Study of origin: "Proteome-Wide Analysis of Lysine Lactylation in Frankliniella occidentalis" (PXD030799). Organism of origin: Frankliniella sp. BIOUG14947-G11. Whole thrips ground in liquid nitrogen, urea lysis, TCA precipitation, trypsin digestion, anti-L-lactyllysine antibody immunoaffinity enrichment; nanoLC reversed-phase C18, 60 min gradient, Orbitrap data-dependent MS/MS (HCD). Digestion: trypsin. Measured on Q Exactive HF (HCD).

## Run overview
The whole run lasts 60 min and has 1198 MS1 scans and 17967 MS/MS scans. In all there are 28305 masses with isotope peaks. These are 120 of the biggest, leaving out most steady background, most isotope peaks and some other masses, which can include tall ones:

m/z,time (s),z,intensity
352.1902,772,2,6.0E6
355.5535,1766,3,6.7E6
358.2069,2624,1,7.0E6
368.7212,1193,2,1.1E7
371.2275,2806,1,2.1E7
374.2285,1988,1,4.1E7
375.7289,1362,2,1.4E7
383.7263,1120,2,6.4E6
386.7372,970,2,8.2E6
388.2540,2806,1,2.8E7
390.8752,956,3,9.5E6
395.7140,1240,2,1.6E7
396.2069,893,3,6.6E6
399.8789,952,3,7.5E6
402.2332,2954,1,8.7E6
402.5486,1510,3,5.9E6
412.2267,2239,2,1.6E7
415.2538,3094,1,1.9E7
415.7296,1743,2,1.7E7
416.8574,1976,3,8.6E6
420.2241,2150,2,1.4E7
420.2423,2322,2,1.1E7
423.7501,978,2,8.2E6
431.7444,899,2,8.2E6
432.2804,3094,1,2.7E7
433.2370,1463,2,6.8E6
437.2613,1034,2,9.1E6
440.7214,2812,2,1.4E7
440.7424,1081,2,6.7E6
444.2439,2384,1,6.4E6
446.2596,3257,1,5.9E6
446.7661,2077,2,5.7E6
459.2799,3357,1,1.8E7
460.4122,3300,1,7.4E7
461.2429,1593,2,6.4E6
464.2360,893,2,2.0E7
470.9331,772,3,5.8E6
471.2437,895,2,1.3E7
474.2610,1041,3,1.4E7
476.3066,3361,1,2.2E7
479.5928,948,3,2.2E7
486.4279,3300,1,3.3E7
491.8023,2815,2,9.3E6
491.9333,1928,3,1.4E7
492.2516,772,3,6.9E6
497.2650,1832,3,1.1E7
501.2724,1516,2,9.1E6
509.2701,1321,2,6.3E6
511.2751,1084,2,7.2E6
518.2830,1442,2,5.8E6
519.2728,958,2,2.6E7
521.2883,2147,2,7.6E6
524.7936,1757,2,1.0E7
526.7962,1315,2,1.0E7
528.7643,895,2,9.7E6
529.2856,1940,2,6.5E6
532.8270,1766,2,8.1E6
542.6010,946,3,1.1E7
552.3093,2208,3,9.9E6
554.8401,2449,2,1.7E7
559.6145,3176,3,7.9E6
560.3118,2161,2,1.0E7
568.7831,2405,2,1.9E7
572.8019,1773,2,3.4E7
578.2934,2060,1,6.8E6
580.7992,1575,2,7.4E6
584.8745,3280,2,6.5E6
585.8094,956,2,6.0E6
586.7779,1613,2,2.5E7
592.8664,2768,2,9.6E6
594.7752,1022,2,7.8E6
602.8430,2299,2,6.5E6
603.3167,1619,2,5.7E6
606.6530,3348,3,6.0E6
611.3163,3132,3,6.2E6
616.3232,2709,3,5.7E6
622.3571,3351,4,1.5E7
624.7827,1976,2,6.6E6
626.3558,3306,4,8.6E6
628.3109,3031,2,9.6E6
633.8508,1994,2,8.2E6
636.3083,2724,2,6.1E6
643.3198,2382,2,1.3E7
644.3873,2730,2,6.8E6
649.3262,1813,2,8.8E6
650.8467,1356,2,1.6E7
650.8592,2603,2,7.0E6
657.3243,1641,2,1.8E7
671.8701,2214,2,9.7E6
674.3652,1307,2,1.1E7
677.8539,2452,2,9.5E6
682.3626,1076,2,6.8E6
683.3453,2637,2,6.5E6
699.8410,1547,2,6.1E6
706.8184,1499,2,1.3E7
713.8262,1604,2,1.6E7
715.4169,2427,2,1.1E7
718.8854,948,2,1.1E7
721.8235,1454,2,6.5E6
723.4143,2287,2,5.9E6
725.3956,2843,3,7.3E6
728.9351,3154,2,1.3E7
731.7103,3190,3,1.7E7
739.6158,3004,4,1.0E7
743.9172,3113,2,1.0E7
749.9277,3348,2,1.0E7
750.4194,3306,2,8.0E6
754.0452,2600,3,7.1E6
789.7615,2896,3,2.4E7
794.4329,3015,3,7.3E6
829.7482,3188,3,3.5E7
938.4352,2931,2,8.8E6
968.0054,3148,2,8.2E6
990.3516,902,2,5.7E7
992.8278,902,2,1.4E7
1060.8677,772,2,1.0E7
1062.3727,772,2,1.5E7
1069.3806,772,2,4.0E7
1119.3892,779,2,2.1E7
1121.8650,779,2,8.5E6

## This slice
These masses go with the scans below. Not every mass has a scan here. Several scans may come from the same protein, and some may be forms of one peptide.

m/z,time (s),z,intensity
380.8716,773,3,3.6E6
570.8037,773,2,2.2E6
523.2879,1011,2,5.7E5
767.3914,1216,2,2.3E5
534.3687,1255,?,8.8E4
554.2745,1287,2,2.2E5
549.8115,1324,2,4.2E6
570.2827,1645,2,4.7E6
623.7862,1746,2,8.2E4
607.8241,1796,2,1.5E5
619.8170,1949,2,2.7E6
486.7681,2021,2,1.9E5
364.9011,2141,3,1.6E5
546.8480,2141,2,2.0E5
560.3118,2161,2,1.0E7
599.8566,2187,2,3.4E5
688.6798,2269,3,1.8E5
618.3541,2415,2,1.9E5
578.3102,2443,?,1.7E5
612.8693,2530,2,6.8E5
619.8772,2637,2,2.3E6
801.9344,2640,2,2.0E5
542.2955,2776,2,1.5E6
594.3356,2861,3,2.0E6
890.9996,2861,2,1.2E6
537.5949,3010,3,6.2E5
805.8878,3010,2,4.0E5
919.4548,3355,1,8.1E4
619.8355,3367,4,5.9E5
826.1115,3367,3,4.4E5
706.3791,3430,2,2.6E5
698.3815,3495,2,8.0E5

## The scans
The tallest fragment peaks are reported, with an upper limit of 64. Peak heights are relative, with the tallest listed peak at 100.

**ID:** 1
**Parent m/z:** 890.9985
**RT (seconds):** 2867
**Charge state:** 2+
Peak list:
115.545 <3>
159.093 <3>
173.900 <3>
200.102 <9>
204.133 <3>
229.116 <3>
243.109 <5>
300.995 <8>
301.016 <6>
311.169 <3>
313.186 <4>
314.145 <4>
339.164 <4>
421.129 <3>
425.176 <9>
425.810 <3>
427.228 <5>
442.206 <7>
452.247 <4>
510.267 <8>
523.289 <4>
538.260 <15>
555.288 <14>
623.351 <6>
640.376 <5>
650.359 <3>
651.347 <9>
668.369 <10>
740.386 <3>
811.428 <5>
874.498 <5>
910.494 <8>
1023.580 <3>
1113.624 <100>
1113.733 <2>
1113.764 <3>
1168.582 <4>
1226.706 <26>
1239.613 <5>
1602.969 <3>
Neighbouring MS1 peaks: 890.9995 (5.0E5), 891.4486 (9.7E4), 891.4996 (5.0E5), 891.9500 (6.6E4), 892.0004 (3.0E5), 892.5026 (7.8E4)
Matches:
  GAAQNIIPAATGAAK[+72.0211]AVGK - 0.30
  GAAQNIIPAATGAAKAVGK[+72.0211] - 0.10
From: Glyceraldehyde-3-phosphate dehydrogenase (LOC113206897, A0A6J1SCP8, Frankliniella occidentalis), if the peptide is right
Interpreted peaks (first sequence): 200.10 is b3; 204.13 is y2; 243.11 is internal QN; 314.15 is internal AQN; 425.18 is b5-NH3; 427.23 is internal AQNI; 442.21 is b5; 538.26 is b6-NH3; 555.29 is b6; 640.38 is a7; 650.36 is b7-H2O; 651.35 is b7-NH3; 668.37 is b7; 874.50 is y9; 1113.62 is y12; 1226.71 is y13

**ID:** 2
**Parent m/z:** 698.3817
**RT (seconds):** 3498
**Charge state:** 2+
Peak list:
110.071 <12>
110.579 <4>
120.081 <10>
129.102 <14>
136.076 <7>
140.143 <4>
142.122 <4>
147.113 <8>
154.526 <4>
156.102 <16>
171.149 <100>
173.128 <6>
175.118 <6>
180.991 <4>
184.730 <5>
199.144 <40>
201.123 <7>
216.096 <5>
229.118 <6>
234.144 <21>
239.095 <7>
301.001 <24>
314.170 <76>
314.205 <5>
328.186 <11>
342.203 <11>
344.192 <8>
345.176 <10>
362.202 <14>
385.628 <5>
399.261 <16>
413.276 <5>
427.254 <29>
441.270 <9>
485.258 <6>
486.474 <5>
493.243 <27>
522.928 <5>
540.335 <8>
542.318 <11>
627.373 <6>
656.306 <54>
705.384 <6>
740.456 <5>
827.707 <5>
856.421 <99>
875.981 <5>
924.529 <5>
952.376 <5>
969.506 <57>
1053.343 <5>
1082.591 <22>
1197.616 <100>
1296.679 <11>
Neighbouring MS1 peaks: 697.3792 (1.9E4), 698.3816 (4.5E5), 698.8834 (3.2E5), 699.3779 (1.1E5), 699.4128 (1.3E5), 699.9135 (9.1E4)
Matches:
  VVDLIK[+72.0211]YMQSK - 0.90
From: Glyceraldehyde-3-phosphate dehydrogenase (LOC113206897, A0A6J1SCP8, Frankliniella occidentalis)
Interpreted peaks: 129.10 is y1-H2O; 136.08 is immonium Y; 147.11 is y1; 171.15 is a2; 199.14 is b2; 201.12 is internal DL-CO; 216.10 is internal QS; 229.12 is internal DL; 234.14 is y2; 314.17 is b3; 314.21 is internal IK[+72.0211]; 328.19 is internal VDL; 342.20 is internal DLI; 344.19 is y3-H2O; 345.18 is y3-NH3; 362.20 is y3; 399.26 is a4; 427.25 is b4; 441.27 is internal VDLI; 485.26 is y7²⁺; 493.24 is y4; 540.34 is b5; 542.32 is internal DLIK[+72.0211]; 656.31 is y5; 740.46 is b6; 856.42 is y6; 969.51 is y7; 1082.59 is y8; 1197.62 is y9; 1296.68 is y10

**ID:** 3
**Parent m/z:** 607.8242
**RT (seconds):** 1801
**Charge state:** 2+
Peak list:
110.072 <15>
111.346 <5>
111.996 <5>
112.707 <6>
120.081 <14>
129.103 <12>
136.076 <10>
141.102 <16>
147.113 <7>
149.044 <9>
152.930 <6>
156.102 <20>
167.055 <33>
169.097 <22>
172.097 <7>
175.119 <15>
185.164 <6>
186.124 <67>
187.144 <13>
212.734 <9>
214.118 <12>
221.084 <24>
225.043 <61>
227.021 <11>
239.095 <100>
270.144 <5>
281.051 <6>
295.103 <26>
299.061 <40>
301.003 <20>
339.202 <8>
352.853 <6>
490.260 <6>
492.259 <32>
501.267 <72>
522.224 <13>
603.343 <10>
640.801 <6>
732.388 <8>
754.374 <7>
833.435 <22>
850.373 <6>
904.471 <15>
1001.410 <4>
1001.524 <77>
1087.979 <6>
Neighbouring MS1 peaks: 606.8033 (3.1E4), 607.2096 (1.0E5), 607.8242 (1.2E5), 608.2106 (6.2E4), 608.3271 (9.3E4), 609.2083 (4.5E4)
Matches:
  NVPATELK[+72.0211]DR - 0.90
From: Probable cytochrome P450 12a4, mitochondrial (LOC113205673, A0A9C6UFA3, Frankliniella occidentalis)
Interpreted peaks: 175.12 is y1; 186.12 is a2; 214.12 is b2; 270.14 is internal PAT; 490.26 is y3; 492.26 is y8-H2O²⁺; 501.27 is y8²⁺; 603.34 is y4; 732.39 is y5; 833.44 is y6; 904.47 is y7; 1001.52 is y8

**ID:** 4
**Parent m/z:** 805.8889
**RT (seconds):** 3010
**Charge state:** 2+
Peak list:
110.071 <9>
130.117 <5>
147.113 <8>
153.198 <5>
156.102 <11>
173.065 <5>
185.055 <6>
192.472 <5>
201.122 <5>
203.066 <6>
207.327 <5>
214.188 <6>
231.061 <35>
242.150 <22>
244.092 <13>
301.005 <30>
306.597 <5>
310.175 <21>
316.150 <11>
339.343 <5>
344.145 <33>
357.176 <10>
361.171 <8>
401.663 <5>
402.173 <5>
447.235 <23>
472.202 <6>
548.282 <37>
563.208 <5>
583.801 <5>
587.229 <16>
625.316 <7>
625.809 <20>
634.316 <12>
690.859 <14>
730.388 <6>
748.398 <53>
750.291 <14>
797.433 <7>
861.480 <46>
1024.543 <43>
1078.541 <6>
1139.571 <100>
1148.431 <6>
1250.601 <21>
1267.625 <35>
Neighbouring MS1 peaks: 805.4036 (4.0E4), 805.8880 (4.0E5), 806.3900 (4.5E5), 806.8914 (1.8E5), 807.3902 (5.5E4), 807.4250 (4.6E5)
Matches:
  DDLQDYIK[+72.0211]THYK - 0.90
From: Mitochondrial-processing peptidase subunit beta (LOC113203431, A0A9C6U1P3, Frankliniella occidentalis)
Interpreted peaks: 110.07 is immonium H; 147.11 is y1; 203.07 is a2; 231.06 is b2; 242.15 is internal LQ; 244.09 is internal QD; 310.18 is y2; 316.15 is a3; 344.15 is b3; 357.18 is internal DLQ; 402.17 is internal THY; 447.24 is y3; 472.20 is b4; 548.28 is y4; 587.23 is b5; 625.32 is y9-H2O²⁺; 625.81 is y9-NH3²⁺; 634.32 is y9²⁺; 690.86 is y10²⁺; 730.39 is y5-H2O; 748.40 is y5; 750.29 is b6; 861.48 is y6; 1024.54 is y7; 1139.57 is y8; 1250.60 is y9-NH3; 1267.63 is y9

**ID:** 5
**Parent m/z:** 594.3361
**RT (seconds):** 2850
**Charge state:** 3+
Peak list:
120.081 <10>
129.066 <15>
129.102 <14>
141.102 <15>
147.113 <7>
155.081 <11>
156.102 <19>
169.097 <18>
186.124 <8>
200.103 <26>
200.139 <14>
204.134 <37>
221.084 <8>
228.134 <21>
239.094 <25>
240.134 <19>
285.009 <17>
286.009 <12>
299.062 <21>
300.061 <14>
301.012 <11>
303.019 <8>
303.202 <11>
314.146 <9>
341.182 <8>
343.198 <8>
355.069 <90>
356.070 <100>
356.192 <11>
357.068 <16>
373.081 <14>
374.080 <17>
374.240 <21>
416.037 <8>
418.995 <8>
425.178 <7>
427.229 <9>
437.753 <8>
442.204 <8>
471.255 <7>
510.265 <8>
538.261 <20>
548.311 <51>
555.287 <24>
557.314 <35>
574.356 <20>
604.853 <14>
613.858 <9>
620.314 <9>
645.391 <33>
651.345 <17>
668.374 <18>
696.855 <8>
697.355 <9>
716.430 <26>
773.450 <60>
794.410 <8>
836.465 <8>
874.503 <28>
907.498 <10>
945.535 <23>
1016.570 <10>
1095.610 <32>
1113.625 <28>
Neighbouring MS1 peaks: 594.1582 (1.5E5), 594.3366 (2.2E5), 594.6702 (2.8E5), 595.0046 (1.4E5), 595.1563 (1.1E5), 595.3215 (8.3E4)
Matches:
  GAAQNIIPAATGAAK[+72.0211]AVGK - 0.90
From: Glyceraldehyde-3-phosphate dehydrogenase (LOC113206897, A0A6J1SCP8, Frankliniella occidentalis)
Interpreted peaks: 129.07 is b2; 129.10 is y1-H2O; 141.10 is internal PA-CO; 147.11 is y1; 169.10 is internal PA; 186.12 is y2-H2O; 200.10 is b3; 200.14 is internal NI-CO; 204.13 is y2; 228.13 is internal NI; 240.13 is internal PAA; 303.20 is y3; 314.15 is internal AQN; 341.18 is internal PAAT; 343.20 is internal AAK[+72.0211]; 356.19 is internal QNI; 374.24 is y4; 425.18 is b5-NH3; 427.23 is internal AQNI; 437.75 is y9²⁺; 442.20 is b5; 538.26 is b6-NH3; 548.31 is y12-H2O²⁺; 555.29 is b6; 557.31 is y12²⁺; 574.36 is y5; 604.85 is y13-H2O²⁺; 613.86 is y13²⁺; 645.39 is y6; 651.35 is b7-NH3; 668.37 is b7; 716.43 is y7; 773.45 is y8; 836.47 is b9; 874.50 is y9; 907.50 is b10; 945.54 is y10; 1016.57 is y11; 1095.61 is y12-H2O; 1113.63 is y12

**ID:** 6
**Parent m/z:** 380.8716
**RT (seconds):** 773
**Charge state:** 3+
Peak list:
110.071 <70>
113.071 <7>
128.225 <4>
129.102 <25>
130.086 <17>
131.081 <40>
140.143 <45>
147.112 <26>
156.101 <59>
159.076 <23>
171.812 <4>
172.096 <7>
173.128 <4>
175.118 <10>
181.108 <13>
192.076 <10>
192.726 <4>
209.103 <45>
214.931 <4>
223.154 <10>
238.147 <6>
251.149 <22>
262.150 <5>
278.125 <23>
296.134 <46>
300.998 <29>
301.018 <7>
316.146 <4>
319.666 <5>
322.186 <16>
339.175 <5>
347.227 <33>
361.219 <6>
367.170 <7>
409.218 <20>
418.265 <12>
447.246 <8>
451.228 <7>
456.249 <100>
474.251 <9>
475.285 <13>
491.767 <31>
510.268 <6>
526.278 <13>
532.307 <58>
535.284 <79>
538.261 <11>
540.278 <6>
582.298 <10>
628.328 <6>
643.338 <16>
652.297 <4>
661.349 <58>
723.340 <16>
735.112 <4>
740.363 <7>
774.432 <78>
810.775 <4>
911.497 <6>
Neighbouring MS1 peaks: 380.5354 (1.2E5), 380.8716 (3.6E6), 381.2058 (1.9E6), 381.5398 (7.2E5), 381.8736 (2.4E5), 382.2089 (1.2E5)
Matches:
  ASAHLEGGAK[+72.0211]K - 0.90
From: Glyceraldehyde-3-phosphate dehydrogenase (LOC113206897, A0A6J1SCP8, Frankliniella occidentalis)
Interpreted peaks: 110.07 is immonium H; 129.10 is y1-H2O; 130.09 is y1-NH3; 131.08 is a2; 147.11 is y1; 159.08 is b2; 181.11 is internal AH-CO; 209.10 is internal AH; 223.15 is internal HL-CO; 238.15 is y4²⁺; 251.15 is internal HL; 278.13 is internal SAH-H2O; 296.13 is internal SAH; 322.19 is internal AHL; 339.18 is a4; 347.23 is y2; 367.17 is b4; 409.22 is internal SAHL; 418.27 is y3; 447.25 is y8-H2O²⁺; 451.23 is internal AHLE; 456.25 is y8²⁺; 475.29 is y4; 491.77 is y9²⁺; 526.28 is y10-H2O²⁺; 532.31 is y5; 535.28 is y10²⁺; 643.34 is y6-H2O; 661.35 is y6; 723.34 is b8; 774.43 is y7; 911.50 is y8

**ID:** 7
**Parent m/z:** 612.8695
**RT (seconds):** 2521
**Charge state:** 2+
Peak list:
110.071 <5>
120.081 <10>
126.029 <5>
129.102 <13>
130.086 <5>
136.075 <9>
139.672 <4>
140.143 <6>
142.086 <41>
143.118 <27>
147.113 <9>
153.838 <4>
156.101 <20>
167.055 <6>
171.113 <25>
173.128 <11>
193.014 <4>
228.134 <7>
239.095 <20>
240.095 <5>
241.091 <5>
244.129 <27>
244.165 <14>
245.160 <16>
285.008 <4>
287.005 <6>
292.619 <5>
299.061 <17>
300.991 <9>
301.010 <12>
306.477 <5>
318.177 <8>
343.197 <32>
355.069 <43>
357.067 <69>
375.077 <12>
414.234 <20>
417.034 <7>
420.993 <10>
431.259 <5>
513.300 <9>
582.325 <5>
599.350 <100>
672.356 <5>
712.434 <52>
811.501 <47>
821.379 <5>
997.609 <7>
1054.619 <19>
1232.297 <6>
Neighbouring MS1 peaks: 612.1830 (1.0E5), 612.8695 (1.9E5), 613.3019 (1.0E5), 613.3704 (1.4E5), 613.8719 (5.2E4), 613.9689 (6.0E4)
Matches:
  AVGK[+58.0055]VIPALNGK - 0.75
From: Glyceraldehyde-3-phosphate dehydrogenase (LOC113206897, A0A6J1SCP8, Frankliniella occidentalis), if the peptide is right
Interpreted peaks: 129.10 is y1-H2O; 130.09 is y1-NH3; 143.12 is a2; 147.11 is y1; 171.11 is b2; 228.13 is b3; 244.13 is internal GK[+58.0055]; 318.18 is y3; 343.20 is internal VGK[+58.0055]; 414.23 is b4; 431.26 is y4; 513.30 is b5; 582.33 is y6-NH3; 599.35 is y6; 712.43 is y7; 811.50 is y8; 997.61 is y9; 1054.62 is y10

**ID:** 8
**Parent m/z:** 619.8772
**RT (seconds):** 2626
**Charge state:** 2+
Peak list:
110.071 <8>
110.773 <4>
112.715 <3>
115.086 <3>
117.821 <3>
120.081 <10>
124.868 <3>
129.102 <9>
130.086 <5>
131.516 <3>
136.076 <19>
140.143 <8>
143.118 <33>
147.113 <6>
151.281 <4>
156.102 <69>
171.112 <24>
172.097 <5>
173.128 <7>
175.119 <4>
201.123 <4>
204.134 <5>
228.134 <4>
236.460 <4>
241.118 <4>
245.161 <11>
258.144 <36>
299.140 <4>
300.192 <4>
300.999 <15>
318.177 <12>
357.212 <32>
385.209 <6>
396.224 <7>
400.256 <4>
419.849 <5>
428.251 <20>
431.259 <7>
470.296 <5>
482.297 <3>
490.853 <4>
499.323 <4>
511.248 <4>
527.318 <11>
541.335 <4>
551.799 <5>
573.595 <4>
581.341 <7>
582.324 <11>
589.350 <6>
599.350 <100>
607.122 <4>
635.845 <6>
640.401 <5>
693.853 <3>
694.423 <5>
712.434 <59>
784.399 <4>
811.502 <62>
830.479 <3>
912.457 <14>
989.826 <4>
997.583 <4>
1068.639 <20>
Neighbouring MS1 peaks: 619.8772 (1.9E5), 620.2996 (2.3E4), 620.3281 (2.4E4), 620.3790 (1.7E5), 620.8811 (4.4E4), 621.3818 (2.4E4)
Matches:
  AVGK[+72.0211]VIPALNGK - 0.90
From: Glyceraldehyde-3-phosphate dehydrogenase (LOC113206897, A0A6J1SCP8, Frankliniella occidentalis)
Interpreted peaks: 129.10 is y1-H2O; 130.09 is y1-NH3; 143.12 is a2; 147.11 is y1; 171.11 is b2; 204.13 is y2; 228.13 is b3; 258.14 is internal GK[+72.0211]; 300.19 is internal K[+72.0211]V; 318.18 is y3; 357.21 is internal VGK[+72.0211]; 396.22 is internal PALN; 400.26 is a4; 428.25 is b4; 431.26 is y4; 470.30 is internal GK[+72.0211]VI; 499.32 is a5; 527.32 is b5; 582.32 is y6-NH3; 599.35 is y6; 640.40 is b6; 712.43 is y7; 811.50 is y8; 1068.64 is y10

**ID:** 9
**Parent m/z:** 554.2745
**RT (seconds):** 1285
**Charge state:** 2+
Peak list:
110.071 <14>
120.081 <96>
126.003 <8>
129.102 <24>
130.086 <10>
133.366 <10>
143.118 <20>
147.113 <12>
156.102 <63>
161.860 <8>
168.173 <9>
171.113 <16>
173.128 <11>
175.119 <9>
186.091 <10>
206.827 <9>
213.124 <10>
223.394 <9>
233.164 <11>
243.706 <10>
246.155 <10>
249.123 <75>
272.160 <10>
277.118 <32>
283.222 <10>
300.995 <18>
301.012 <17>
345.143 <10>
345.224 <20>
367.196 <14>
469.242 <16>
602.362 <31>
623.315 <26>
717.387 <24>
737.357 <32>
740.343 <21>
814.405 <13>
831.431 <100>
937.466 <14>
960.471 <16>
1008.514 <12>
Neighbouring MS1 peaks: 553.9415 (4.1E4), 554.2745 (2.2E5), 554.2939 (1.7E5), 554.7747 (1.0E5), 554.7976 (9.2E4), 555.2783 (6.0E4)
Matches:
  FENDGK[+72.0211]VAR - 0.90
From: Basigin isoform X1 (LOC113213448, A0A6J1T5V5, Frankliniella occidentalis)
Interpreted peaks: 120.08 is immonium F; 143.12 is internal VA-CO; 171.11 is internal VA; 175.12 is y1; 246.16 is y2; 249.12 is a2; 277.12 is b2; 345.22 is y3; 602.36 is y5; 717.39 is y6; 814.41 is y7-NH3; 831.43 is y7; 960.47 is y8

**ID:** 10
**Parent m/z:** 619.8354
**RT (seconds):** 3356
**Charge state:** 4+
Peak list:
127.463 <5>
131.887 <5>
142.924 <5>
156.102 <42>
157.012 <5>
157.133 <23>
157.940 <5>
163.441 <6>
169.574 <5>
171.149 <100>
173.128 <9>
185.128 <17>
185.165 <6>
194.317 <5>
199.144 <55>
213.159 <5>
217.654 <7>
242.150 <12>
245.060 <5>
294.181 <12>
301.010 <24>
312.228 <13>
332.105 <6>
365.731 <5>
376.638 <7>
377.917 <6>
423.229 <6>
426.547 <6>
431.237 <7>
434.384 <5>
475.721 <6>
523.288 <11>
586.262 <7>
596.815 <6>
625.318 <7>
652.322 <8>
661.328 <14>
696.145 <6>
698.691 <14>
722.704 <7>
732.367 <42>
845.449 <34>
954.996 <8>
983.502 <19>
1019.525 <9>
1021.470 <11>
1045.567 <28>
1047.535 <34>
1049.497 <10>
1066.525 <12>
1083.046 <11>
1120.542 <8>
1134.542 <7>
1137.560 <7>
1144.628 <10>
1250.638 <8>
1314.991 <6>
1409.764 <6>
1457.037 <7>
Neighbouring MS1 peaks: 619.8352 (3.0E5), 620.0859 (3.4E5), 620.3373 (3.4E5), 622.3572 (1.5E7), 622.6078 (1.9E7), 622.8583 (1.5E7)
Matches:
  VVLAGAGGVDHNELVK[+72.0211]LAETHFK - 0.90
From: Mitochondrial-processing peptidase subunit beta (LOC113203431, A0A9C6U1P3, Frankliniella occidentalis)
Interpreted peaks: 157.13 is internal LA-CO; 171.15 is a2; 185.13 is internal LA; 185.17 is internal VL-CO; 199.14 is b2; 213.16 is internal VL; 242.15 is internal LAG; 294.18 is y2; 312.23 is b3; 423.23 is y7²⁺; 431.24 is y3; 523.29 is y8²⁺; 661.33 is y5; 698.69 is y19³⁺; 732.37 is y6; 845.45 is y7; 955.00 is y16²⁺; 983.50 is y17²⁺; 1045.57 is y8; 1047.54 is y19²⁺; 1083.05 is y20²⁺; 1144.63 is y9

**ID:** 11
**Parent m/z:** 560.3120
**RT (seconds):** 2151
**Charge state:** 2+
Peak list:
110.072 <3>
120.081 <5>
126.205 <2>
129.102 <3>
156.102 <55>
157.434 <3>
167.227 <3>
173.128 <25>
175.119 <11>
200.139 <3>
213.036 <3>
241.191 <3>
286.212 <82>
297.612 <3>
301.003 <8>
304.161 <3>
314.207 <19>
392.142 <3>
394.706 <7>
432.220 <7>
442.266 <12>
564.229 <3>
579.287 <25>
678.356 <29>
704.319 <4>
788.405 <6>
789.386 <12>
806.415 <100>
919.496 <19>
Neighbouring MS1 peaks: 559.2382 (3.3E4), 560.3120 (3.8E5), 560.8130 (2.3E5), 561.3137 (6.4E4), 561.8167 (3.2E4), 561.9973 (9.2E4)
Matches:
  K[+72.0211]IQVFQER - 0.90
From: Glyceraldehyde-3-phosphate dehydrogenase (LOC113206897, A0A6J1SCP8, Frankliniella occidentalis)
Interpreted peaks: 120.08 is immonium F; 173.13 is a1; 175.12 is y1; 286.21 is a2; 304.16 is y2; 314.21 is b2; 394.71 is y6-H2O²⁺; 432.22 is y3; 442.27 is b3; 579.29 is y4; 678.36 is y5; 788.41 is y6-H2O; 789.39 is y6-NH3; 806.42 is y6; 919.50 is y7

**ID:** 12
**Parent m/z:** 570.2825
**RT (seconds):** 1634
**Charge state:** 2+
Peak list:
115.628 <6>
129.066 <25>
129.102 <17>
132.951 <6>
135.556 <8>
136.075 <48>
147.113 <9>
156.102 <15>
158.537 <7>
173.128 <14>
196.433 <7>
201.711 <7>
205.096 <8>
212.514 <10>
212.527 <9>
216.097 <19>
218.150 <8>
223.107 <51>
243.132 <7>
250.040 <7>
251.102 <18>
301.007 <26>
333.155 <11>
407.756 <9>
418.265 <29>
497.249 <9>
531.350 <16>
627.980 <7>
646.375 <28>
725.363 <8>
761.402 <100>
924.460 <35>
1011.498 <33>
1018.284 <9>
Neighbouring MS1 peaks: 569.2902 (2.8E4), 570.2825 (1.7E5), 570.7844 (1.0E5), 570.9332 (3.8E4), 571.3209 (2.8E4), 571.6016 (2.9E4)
Matches:
  GASYDDIK[+72.0211]AK - 0.90
From: Glyceraldehyde-3-phosphate dehydrogenase (LOC113206897, A0A6J1SCP8, Frankliniella occidentalis)
Interpreted peaks: 129.07 is b2; 129.10 is y1-H2O; 136.08 is immonium Y; 147.11 is y1; 216.10 is b3; 218.15 is y2; 223.11 is internal SY-CO; 251.10 is internal SY; 418.27 is y3; 497.25 is y8-H2O²⁺; 531.35 is y4; 646.38 is y5; 761.40 is y6; 924.46 is y7; 1011.50 is y8

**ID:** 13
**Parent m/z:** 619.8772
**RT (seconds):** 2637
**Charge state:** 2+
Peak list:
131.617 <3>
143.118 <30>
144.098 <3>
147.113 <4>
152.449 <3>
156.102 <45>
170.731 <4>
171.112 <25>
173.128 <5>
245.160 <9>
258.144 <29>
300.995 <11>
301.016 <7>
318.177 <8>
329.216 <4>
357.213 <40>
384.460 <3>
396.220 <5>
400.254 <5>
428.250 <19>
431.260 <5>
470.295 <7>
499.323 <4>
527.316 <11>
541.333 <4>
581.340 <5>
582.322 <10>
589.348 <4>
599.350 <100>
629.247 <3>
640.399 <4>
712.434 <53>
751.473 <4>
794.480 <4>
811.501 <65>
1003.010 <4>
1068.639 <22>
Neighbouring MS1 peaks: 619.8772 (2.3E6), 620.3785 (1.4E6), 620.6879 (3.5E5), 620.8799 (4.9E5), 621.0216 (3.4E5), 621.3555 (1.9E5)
The same precursor as scan 8 and at about the same time. The peaks in common include that scan's b6, y1, y3, y4, y6, y7, y8 and y10.
Matches:
  AVGK[+72.0211]VIPALNGK - 0.90
From: Glyceraldehyde-3-phosphate dehydrogenase (LOC113206897, A0A6J1SCP8, Frankliniella occidentalis)
Interpreted peaks: 143.12 is a2; 147.11 is y1; 171.11 is b2; 258.14 is internal GK[+72.0211]; 318.18 is y3; 357.21 is internal VGK[+72.0211]; 396.22 is internal PALN; 400.25 is a4; 428.25 is b4; 431.26 is y4; 470.30 is internal GK[+72.0211]VI; 499.32 is a5; 527.32 is b5; 582.32 is y6-NH3; 599.35 is y6; 640.40 is b6; 712.43 is y7; 794.48 is y8-NH3; 811.50 is y8; 1068.64 is y10

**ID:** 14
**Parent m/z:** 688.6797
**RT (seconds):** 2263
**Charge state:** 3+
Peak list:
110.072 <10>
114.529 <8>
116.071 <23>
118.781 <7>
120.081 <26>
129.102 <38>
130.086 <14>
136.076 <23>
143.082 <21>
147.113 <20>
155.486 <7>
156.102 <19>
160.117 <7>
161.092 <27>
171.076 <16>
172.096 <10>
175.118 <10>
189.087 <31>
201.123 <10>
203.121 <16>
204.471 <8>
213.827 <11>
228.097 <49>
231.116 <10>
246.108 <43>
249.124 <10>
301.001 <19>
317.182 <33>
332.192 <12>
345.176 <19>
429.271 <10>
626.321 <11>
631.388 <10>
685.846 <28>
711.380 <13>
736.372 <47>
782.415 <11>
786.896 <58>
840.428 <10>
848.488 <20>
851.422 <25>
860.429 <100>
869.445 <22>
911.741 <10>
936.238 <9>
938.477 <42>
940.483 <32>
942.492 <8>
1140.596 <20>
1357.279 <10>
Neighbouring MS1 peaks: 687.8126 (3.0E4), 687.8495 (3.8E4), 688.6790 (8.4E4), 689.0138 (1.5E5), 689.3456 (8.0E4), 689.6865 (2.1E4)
Matches:
  STGVFTTTEK[+72.0211]ASAHLEGGAK - 0.90
From: Glyceraldehyde-3-phosphate dehydrogenase (LOC113206897, A0A6J1SCP8, Frankliniella occidentalis)
Interpreted peaks: 110.07 is immonium H; 120.08 is immonium F; 129.10 is y1-H2O; 130.09 is y1-NH3; 147.11 is y1; 161.09 is a2; 171.08 is b2-H2O; 189.09 is b2; 201.12 is y2-NH3; 228.10 is b3-H2O; 246.11 is b3; 249.12 is internal FT; 317.18 is a4; 332.19 is y4; 345.18 is b4; 626.32 is y12-H2O²⁺; 685.85 is y13²⁺; 711.38 is y7; 736.37 is y14²⁺; 782.42 is y8; 786.90 is y15²⁺; 860.43 is y16²⁺; 869.45 is y9; 938.48 is y18²⁺; 940.48 is y10; 1140.60 is y11

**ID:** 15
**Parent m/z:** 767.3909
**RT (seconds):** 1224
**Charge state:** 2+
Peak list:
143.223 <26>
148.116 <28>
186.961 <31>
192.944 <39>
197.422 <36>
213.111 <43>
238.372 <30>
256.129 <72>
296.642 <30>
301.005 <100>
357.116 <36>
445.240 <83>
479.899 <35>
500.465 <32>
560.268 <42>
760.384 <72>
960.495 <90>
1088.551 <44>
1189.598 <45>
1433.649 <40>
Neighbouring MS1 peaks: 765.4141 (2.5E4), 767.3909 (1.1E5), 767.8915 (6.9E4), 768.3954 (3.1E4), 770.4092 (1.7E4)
Matches:
  ATTATQK[+72.0211]TVDGPSGK - 0.40
From: Glyceraldehyde-3-phosphate dehydrogenase (LOC113206897, A0A6J1SCP8, Frankliniella occidentalis), if the peptide is right
Interpreted peaks: 256.13 is b3-H2O; 445.24 is y5; 560.27 is y6; 760.38 is y8; 960.50 is y9; 1088.55 is y10; 1189.60 is y11

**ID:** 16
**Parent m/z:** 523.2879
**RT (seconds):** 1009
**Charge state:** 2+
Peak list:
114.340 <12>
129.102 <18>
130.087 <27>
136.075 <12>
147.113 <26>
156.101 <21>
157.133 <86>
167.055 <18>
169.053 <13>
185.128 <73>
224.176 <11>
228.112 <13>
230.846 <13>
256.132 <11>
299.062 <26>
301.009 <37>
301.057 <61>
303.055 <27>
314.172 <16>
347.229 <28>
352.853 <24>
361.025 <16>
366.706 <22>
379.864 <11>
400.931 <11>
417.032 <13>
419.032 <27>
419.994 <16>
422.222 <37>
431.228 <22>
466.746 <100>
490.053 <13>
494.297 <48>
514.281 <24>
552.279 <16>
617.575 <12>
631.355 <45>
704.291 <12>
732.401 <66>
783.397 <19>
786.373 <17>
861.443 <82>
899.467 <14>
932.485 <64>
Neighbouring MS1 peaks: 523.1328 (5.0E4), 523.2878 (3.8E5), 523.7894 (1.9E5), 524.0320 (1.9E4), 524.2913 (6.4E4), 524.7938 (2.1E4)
Matches:
  LAETHFK[+72.0211]K - 0.90
From: Mitochondrial-processing peptidase subunit beta (LOC113203431, A0A9C6U1P3, Frankliniella occidentalis)
Interpreted peaks: 129.10 is y1-H2O; 130.09 is y1-NH3; 147.11 is y1; 157.13 is a2; 185.13 is b2; 314.17 is b3; 347.23 is y2; 366.71 is y5²⁺; 422.22 is y6-H2O²⁺; 431.23 is y6²⁺; 466.75 is y7²⁺; 494.30 is y3; 514.28 is parent-H2O²⁺; 552.28 is b5; 631.36 is y4; 732.40 is y5; 861.44 is y6; 899.47 is b7; 932.49 is y7

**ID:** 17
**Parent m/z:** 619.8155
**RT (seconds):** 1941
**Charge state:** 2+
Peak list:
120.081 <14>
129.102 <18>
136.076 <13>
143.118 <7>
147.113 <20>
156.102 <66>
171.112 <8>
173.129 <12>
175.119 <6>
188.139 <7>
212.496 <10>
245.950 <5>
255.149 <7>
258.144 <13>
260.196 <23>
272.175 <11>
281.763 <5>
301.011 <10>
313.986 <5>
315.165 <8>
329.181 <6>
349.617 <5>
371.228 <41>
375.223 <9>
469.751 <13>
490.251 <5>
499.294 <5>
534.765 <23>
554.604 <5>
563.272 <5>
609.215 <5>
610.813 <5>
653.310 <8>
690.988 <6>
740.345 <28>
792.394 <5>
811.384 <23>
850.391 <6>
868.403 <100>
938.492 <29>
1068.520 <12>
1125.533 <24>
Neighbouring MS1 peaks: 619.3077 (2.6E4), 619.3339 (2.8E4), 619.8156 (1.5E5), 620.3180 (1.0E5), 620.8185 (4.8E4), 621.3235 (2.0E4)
Matches:
  LGK[+72.0211]GASYDDIK - 0.90
From: Glyceraldehyde-3-phosphate dehydrogenase (LOC113206897, A0A6J1SCP8, Frankliniella occidentalis)
Interpreted peaks: 129.10 is y1-H2O; 136.08 is immonium Y; 143.12 is a2; 147.11 is y1; 171.11 is b2; 258.14 is internal GK[+72.0211]; 260.20 is y2; 315.17 is internal GK[+72.0211]G; 329.18 is internal K[+72.0211]GA; 371.23 is b3; 375.22 is y3; 490.25 is y4; 534.77 is y9²⁺; 563.27 is y10²⁺; 610.81 is parent-H2O²⁺; 653.31 is y5; 740.35 is y6; 811.38 is y7; 850.39 is y8-H2O; 868.40 is y8; 1068.52 is y9; 1125.53 is y10

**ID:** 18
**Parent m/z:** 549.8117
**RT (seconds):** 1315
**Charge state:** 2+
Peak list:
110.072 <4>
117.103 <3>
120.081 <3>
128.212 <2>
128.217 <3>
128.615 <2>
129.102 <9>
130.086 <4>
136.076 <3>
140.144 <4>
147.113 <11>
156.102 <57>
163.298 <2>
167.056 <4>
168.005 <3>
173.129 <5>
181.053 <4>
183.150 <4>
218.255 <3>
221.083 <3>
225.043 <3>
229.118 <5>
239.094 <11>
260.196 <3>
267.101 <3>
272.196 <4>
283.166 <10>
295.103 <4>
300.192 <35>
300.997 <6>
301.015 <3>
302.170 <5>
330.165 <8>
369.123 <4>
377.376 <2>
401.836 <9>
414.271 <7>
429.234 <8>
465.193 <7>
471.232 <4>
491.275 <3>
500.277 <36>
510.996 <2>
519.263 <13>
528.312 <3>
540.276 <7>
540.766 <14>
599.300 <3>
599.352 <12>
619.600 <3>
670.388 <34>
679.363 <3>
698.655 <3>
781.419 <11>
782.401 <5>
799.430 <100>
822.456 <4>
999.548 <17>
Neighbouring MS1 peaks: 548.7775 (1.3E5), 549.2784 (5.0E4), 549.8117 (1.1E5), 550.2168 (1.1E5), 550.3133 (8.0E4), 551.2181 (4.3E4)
Matches:
  VK[+72.0211]EAANGPLK - 0.90
From: Glyceraldehyde-3-phosphate dehydrogenase (LOC113206897, A0A6J1SCP8, Frankliniella occidentalis)
Interpreted peaks: 129.10 is y1-H2O; 130.09 is y1-NH3; 147.11 is y1; 260.20 is y2; 272.20 is a2; 283.17 is b2-NH3; 300.19 is b2; 302.17 is internal K[+72.0211]E-CO; 330.17 is internal K[+72.0211]E; 414.27 is y4; 429.23 is b3; 491.28 is y9-H2O²⁺; 500.28 is b4; 528.31 is y5; 599.35 is y6; 670.39 is y7; 781.42 is y8-H2O; 782.40 is y8-NH3; 799.43 is y8; 999.55 is y9

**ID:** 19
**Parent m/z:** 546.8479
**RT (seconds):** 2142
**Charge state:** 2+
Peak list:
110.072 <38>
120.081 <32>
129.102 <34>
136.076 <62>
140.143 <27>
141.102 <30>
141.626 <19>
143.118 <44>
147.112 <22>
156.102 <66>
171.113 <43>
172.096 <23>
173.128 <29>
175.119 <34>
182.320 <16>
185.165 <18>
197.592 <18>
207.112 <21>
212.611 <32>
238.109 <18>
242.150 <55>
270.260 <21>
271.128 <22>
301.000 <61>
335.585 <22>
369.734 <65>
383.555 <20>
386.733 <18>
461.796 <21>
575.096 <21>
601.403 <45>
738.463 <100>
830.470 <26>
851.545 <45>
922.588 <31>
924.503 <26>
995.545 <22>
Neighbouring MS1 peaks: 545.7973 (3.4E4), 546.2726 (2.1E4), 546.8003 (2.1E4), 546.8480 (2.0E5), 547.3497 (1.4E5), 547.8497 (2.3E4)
Matches:
  GLALHK[+72.0211]IIR - 0.85
From: 1,4-alpha-glucan branching enzyme (LOC113214750, A0A6J1TGP1, Frankliniella occidentalis)
Interpreted peaks: 110.07 is immonium H; 143.12 is a2; 171.11 is b2; 175.12 is y1; 242.15 is b3; 369.73 is y5²⁺; 461.80 is y7²⁺; 601.40 is y4; 738.46 is y5; 851.55 is y6; 922.59 is y7

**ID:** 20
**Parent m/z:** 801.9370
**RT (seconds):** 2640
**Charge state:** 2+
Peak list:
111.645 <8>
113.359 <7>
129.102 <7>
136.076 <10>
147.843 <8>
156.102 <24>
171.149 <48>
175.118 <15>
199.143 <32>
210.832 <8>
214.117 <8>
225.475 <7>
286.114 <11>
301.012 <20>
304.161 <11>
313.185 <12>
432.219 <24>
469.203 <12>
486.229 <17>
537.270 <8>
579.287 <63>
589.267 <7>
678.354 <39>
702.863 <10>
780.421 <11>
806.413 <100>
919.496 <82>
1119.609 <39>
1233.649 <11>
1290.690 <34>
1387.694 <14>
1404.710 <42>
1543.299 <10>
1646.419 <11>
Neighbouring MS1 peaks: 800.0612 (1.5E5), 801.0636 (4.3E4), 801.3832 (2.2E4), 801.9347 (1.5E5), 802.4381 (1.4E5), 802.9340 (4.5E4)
Compared with scan 11, the neutral mass is about 483.25 Da heavier. Shared peaks include scan 11's y1, y2, y3, y4, y5, y6 and y7.
Matches:
  VVNGNK[+72.0211]IQVFQER - 0.90
From: Glyceraldehyde-3-phosphate dehydrogenase (LOC113206897, A0A6J1SCP8, Frankliniella occidentalis)
Interpreted peaks: 171.15 is a2; 175.12 is y1; 199.14 is b2; 214.12 is internal VN; 286.11 is internal NGN; 304.16 is y2; 313.19 is b3; 432.22 is y3; 486.23 is internal NGNK[+72.0211]; 579.29 is y4; 678.35 is y5; 702.86 is y11²⁺; 780.42 is b7-NH3; 806.41 is y6; 919.50 is y7; 1119.61 is y8; 1233.65 is y9; 1387.69 is y11-NH3; 1404.71 is y11

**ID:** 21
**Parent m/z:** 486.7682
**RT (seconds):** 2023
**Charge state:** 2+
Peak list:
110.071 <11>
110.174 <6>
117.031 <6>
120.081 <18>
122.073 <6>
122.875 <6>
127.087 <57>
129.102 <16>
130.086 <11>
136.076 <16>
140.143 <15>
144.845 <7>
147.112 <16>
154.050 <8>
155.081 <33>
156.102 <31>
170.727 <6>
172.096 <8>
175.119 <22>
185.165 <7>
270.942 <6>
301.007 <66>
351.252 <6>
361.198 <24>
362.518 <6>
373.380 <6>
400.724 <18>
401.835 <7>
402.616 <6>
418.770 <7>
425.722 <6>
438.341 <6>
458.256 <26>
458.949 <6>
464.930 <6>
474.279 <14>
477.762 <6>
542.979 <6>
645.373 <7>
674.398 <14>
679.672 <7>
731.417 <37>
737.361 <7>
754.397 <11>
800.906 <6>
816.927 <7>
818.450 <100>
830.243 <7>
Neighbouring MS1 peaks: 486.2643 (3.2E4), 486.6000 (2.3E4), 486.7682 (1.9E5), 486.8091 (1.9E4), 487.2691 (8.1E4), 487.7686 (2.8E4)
Matches:
  GPSGK[+72.0211]LWR - 0.90
From: Glyceraldehyde-3-phosphate dehydrogenase (LOC113206897, A0A6J1SCP8, Frankliniella occidentalis)
Interpreted peaks: 127.09 is a2; 155.08 is b2; 175.12 is y1; 361.20 is y2; 400.72 is y6-H2O²⁺; 458.26 is y7²⁺; 474.28 is y3; 477.76 is parent-H2O²⁺; 674.40 is y4; 731.42 is y5; 818.45 is y6

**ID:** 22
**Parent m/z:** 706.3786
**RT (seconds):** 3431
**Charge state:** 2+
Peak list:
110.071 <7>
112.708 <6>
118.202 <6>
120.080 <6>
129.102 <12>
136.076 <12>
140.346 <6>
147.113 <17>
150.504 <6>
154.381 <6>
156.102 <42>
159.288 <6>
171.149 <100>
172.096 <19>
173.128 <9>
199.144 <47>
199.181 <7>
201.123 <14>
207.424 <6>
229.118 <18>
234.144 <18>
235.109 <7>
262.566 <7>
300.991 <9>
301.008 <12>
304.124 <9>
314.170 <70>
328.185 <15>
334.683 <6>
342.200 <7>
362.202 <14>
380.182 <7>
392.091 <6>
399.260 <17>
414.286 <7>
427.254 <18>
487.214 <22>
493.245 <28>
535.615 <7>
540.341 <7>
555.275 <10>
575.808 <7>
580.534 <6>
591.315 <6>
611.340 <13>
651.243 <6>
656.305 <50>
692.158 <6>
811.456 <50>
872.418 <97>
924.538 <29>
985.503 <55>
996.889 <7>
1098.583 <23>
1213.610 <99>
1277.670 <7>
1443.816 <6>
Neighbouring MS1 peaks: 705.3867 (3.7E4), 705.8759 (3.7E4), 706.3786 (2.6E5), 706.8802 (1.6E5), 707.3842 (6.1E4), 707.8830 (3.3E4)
Relative to scan 2, this peptide measures about 15.99 Da heavier. Recurring here: scan 2's b2, b3, b4, b5, y1, y2 and y3. Moved by the same mass: that scan's y6 to 872.42, y7 to 985.50, y8 to 1098.58, y9 to 1213.61.
Matches:
  VVDLIK[+72.0211]YM[+15.9949]QSK - 0.90
From: Glyceraldehyde-3-phosphate dehydrogenase (LOC113206897, A0A6J1SCP8, Frankliniella occidentalis)
Interpreted peaks: 129.10 is y1-H2O; 136.08 is immonium Y; 147.11 is y1; 171.15 is a2; 199.14 is b2; 201.12 is internal DL-CO; 229.12 is internal DL; 234.14 is y2; 314.17 is b3; 328.19 is internal VDL; 342.20 is internal DLI; 362.20 is y3; 399.26 is a4; 427.25 is b4; 540.34 is b5; 872.42 is y6; 985.50 is y7; 1098.58 is y8; 1213.61 is y9

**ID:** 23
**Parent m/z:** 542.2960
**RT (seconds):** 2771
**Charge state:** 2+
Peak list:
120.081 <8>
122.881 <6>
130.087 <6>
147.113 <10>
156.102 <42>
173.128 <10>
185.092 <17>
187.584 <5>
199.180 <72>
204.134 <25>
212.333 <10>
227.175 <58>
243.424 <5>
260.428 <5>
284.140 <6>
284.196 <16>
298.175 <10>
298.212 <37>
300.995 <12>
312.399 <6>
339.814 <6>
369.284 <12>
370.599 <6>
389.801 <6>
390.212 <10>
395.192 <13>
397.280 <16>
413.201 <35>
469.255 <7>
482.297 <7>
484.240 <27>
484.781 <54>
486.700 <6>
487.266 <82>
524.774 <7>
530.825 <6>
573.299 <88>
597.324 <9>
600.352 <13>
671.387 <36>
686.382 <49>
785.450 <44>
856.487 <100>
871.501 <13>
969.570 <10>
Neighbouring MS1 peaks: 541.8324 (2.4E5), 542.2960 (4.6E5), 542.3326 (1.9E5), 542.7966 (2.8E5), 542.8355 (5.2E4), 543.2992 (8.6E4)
Matches:
  DPK[+72.0211]AIPWGK - 0.90
From: Glyceraldehyde-3-phosphate dehydrogenase (LOC113206897, A0A6J1SCP8, Frankliniella occidentalis)
Interpreted peaks: 130.09 is y1-NH3; 147.11 is y1; 185.09 is a2; 204.13 is y2; 390.21 is y3; 395.19 is b3-H2O; 413.20 is b3; 469.26 is y4-H2O; 482.30 is internal PK[+72.0211]AI; 484.24 is b4; 484.78 is y8²⁺; 487.27 is y4; 597.32 is b5; 600.35 is y5; 671.39 is y6; 871.50 is y7

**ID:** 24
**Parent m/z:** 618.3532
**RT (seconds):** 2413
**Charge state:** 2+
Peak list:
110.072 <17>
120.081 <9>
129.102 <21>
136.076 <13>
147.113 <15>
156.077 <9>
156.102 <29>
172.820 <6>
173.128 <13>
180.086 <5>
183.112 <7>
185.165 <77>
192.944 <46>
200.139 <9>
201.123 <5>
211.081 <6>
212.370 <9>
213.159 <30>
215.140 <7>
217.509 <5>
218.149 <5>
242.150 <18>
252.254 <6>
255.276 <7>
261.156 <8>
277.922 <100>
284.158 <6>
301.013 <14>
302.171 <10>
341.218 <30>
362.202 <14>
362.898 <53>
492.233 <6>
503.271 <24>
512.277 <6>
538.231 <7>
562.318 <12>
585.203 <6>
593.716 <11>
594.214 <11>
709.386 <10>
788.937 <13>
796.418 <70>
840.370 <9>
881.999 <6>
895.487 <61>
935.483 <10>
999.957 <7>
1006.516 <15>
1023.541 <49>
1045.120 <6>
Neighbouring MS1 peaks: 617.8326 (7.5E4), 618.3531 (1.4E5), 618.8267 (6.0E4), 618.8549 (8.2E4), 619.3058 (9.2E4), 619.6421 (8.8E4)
Matches:
  VLQVSFK[+72.0211]TNK - 0.90
From: ELAV-like protein 3 isoform X1 (LOC113205030, A0A9C6TVR3, Frankliniella occidentalis)
Interpreted peaks: 120.08 is immonium F; 129.10 is y1-H2O; 147.11 is y1; 185.17 is a2; 213.16 is b2; 242.15 is internal LQ; 261.16 is y2; 284.16 is internal K[+72.0211]T-H2O; 302.17 is internal K[+72.0211]T; 341.22 is b3; 362.20 is y3; 503.27 is y8-H2O²⁺; 512.28 is y8²⁺; 562.32 is y4; 709.39 is y5; 796.42 is y6; 895.49 is y7; 1006.52 is y8-NH3; 1023.54 is y8

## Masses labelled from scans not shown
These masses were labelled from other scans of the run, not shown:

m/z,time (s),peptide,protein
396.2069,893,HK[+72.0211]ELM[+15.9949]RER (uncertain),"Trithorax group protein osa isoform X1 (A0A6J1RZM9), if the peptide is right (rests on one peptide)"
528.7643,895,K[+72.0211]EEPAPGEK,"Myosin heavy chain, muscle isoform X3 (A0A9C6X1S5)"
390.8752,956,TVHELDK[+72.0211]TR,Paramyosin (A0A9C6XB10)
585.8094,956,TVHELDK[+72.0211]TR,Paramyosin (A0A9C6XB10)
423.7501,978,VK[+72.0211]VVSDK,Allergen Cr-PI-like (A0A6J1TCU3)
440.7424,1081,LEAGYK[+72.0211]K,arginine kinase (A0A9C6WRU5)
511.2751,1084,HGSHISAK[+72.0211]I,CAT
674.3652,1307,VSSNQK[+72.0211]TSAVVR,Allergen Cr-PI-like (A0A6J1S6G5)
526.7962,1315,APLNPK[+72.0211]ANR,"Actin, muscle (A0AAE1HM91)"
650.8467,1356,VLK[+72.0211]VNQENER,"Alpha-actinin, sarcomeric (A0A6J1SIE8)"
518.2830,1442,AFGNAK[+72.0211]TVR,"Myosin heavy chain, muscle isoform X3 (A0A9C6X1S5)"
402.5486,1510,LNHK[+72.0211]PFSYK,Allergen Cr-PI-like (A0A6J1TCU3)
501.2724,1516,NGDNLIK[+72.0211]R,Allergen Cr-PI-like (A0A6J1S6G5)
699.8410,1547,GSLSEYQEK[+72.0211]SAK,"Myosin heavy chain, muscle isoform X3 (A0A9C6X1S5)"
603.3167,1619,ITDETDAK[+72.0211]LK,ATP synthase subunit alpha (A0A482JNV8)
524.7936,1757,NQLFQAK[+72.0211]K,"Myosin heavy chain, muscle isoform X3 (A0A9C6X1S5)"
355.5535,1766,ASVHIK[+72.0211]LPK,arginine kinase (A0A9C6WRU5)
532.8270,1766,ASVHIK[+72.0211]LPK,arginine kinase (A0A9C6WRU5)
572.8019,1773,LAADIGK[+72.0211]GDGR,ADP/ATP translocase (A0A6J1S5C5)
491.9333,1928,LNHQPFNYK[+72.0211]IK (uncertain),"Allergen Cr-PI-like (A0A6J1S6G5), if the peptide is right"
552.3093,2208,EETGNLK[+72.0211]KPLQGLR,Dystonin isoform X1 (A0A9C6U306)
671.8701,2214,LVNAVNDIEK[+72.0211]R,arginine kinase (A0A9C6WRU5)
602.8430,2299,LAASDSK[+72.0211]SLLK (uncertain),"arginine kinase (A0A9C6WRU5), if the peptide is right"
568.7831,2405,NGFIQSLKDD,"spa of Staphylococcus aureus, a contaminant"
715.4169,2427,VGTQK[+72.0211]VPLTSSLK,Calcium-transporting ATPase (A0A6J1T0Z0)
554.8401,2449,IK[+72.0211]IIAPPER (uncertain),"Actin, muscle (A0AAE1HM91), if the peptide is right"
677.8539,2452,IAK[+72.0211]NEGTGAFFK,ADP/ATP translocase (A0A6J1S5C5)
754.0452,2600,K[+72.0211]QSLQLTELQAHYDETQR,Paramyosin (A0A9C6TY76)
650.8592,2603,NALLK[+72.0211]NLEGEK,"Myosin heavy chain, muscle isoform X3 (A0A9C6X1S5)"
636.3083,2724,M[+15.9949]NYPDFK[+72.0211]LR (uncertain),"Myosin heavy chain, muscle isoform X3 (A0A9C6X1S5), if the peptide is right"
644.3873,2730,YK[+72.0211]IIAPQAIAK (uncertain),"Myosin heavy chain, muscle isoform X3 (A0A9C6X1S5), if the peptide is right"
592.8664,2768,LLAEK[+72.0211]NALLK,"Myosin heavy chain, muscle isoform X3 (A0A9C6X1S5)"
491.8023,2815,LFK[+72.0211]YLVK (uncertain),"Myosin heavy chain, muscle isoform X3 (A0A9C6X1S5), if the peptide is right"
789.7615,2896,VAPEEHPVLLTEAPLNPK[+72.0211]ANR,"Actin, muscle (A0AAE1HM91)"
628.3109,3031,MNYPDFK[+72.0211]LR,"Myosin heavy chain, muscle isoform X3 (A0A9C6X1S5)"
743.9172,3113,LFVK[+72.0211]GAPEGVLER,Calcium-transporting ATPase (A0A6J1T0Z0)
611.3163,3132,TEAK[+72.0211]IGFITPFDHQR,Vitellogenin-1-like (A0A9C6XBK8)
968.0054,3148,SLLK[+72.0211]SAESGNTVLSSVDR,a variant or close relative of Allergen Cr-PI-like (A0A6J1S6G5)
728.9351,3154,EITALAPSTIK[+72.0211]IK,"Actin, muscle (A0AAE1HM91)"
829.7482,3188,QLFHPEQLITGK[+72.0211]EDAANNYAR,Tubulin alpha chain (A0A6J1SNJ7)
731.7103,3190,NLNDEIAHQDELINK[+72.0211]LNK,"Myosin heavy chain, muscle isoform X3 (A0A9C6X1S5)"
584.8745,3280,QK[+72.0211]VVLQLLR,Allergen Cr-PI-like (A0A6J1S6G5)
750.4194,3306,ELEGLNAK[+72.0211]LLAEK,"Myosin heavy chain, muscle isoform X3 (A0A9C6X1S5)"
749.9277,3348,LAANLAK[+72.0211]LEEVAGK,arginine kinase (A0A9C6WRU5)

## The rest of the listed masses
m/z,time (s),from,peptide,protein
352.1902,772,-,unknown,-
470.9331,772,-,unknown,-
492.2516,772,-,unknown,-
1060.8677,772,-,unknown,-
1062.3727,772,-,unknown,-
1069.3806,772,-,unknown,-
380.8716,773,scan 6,ASAHLEGGAK[+72.0211]K,Glyceraldehyde-3-phosphate dehydrogenase (A0A6J1SCP8)
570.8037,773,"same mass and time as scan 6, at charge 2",ASAHLEGGAK[+72.0211]K,Glyceraldehyde-3-phosphate dehydrogenase (A0A6J1SCP8)
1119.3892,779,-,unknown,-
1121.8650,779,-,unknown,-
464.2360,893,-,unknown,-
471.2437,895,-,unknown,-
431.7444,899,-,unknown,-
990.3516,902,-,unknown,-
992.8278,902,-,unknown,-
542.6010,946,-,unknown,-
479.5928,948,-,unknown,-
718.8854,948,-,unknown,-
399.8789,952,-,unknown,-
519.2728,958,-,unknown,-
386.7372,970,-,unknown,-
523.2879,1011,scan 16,LAETHFK[+72.0211]K,Mitochondrial-processing peptidase subunit beta (A0A9C6U1P3)
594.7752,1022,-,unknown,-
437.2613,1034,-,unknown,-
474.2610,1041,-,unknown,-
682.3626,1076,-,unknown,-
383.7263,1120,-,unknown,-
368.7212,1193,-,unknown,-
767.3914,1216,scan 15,ATTATQK[+72.0211]TVDGPSGK (only a guess),"Glyceraldehyde-3-phosphate dehydrogenase (A0A6J1SCP8), if the peptide is right"
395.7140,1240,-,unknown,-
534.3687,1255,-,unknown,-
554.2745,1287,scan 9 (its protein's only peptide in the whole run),FENDGK[+72.0211]VAR,Basigin isoform X1 (A0A6J1T5V5) (rests on one peptide)
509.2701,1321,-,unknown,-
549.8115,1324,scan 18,VK[+72.0211]EAANGPLK,Glyceraldehyde-3-phosphate dehydrogenase (A0A6J1SCP8)
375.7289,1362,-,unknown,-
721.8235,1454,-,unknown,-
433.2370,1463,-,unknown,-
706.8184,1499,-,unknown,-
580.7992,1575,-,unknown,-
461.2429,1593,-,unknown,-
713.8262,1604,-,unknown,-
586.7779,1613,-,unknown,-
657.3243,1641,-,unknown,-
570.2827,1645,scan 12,GASYDDIK[+72.0211]AK,Glyceraldehyde-3-phosphate dehydrogenase (A0A6J1SCP8)
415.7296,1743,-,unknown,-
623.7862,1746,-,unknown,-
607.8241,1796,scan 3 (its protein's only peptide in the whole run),NVPATELK[+72.0211]DR,"Probable cytochrome P450 12a4, mitochondrial (A0A9C6UFA3) (rests on one peptide)"
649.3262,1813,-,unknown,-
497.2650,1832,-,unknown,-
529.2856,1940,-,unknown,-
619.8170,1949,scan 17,LGK[+72.0211]GASYDDIK,Glyceraldehyde-3-phosphate dehydrogenase (A0A6J1SCP8)
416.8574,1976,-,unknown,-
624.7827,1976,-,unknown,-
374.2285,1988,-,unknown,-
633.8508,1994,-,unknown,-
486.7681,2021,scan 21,GPSGK[+72.0211]LWR,Glyceraldehyde-3-phosphate dehydrogenase (A0A6J1SCP8)
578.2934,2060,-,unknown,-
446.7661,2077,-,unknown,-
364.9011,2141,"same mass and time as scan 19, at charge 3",GLALHK[+72.0211]IIR,"1,4-alpha-glucan branching enzyme (A0A6J1TGP1)"
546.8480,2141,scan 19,GLALHK[+72.0211]IIR,"1,4-alpha-glucan branching enzyme (A0A6J1TGP1)"
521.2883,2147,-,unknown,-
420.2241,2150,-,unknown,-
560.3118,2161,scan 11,K[+72.0211]IQVFQER,Glyceraldehyde-3-phosphate dehydrogenase (A0A6J1SCP8)
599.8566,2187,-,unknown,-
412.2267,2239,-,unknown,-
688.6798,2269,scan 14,STGVFTTTEK[+72.0211]ASAHLEGGAK,Glyceraldehyde-3-phosphate dehydrogenase (A0A6J1SCP8)
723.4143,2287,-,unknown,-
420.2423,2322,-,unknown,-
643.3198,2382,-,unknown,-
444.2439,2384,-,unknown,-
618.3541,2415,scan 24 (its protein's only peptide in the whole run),VLQVSFK[+72.0211]TNK,ELAV-like protein 3 isoform X1 (A0A9C6TVR3) (rests on one peptide)
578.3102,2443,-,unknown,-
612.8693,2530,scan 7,AVGK[+58.0055]VIPALNGK (uncertain),"Glyceraldehyde-3-phosphate dehydrogenase (A0A6J1SCP8), if the peptide is right"
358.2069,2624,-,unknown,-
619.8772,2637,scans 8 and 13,AVGK[+72.0211]VIPALNGK,Glyceraldehyde-3-phosphate dehydrogenase (A0A6J1SCP8)
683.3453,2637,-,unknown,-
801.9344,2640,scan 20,VVNGNK[+72.0211]IQVFQER,Glyceraldehyde-3-phosphate dehydrogenase (A0A6J1SCP8)
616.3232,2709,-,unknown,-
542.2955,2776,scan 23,DPK[+72.0211]AIPWGK,Glyceraldehyde-3-phosphate dehydrogenase (A0A6J1SCP8)
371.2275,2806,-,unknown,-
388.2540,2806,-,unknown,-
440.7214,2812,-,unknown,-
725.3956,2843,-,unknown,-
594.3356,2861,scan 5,GAAQNIIPAATGAAK[+72.0211]AVGK,Glyceraldehyde-3-phosphate dehydrogenase (A0A6J1SCP8)
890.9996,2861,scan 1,GAAQNIIPAATGAAK[+72.0211]AVGK (only a guess),"Glyceraldehyde-3-phosphate dehydrogenase (A0A6J1SCP8), if the peptide is right"
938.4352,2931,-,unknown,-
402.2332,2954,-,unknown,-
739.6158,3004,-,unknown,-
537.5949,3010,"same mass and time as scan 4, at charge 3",DDLQDYIK[+72.0211]THYK,Mitochondrial-processing peptidase subunit beta (A0A9C6U1P3)
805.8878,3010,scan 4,DDLQDYIK[+72.0211]THYK,Mitochondrial-processing peptidase subunit beta (A0A9C6U1P3)
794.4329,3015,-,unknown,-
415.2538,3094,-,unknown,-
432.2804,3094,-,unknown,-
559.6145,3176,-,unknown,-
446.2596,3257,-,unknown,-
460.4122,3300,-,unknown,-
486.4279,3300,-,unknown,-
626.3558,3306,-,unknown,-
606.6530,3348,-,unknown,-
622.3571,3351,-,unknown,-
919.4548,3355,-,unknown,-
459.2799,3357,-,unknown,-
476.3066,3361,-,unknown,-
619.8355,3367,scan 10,VVLAGAGGVDHNELVK[+72.0211]LAETHFK,Mitochondrial-processing peptidase subunit beta (A0A9C6U1P3)
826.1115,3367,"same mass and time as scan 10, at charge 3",VVLAGAGGVDHNELVK[+72.0211]LAETHFK,Mitochondrial-processing peptidase subunit beta (A0A9C6U1P3)
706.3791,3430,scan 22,VVDLIK[+72.0211]YM[+15.9949]QSK,Glyceraldehyde-3-phosphate dehydrogenase (A0A6J1SCP8)
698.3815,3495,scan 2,VVDLIK[+72.0211]YMQSK,Glyceraldehyde-3-phosphate dehydrogenase (A0A6J1SCP8)

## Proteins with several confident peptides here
- Scans 2, 5, 6, 8, 11, 12, 13, 14, 17, 18, 20, 21, 22 and 23: 12 peptides of Glyceraldehyde-3-phosphate dehydrogenase (LOC113206897, A0A6J1SCP8, Frankliniella occidentalis). These scans cover residues 65-86, 95-115, 187-194, 198-224, 246-268 and 321-331 of its 332 residues. Scans 1, 7 and 15 may belong here too.
- Scans 4, 10 and 16: 3 peptides of Mitochondrial-processing peptidase subunit beta (LOC113203431, A0A9C6U1P3, Frankliniella occidentalis). These scans cover residues 211-222 and 226-249 of its 475 residues.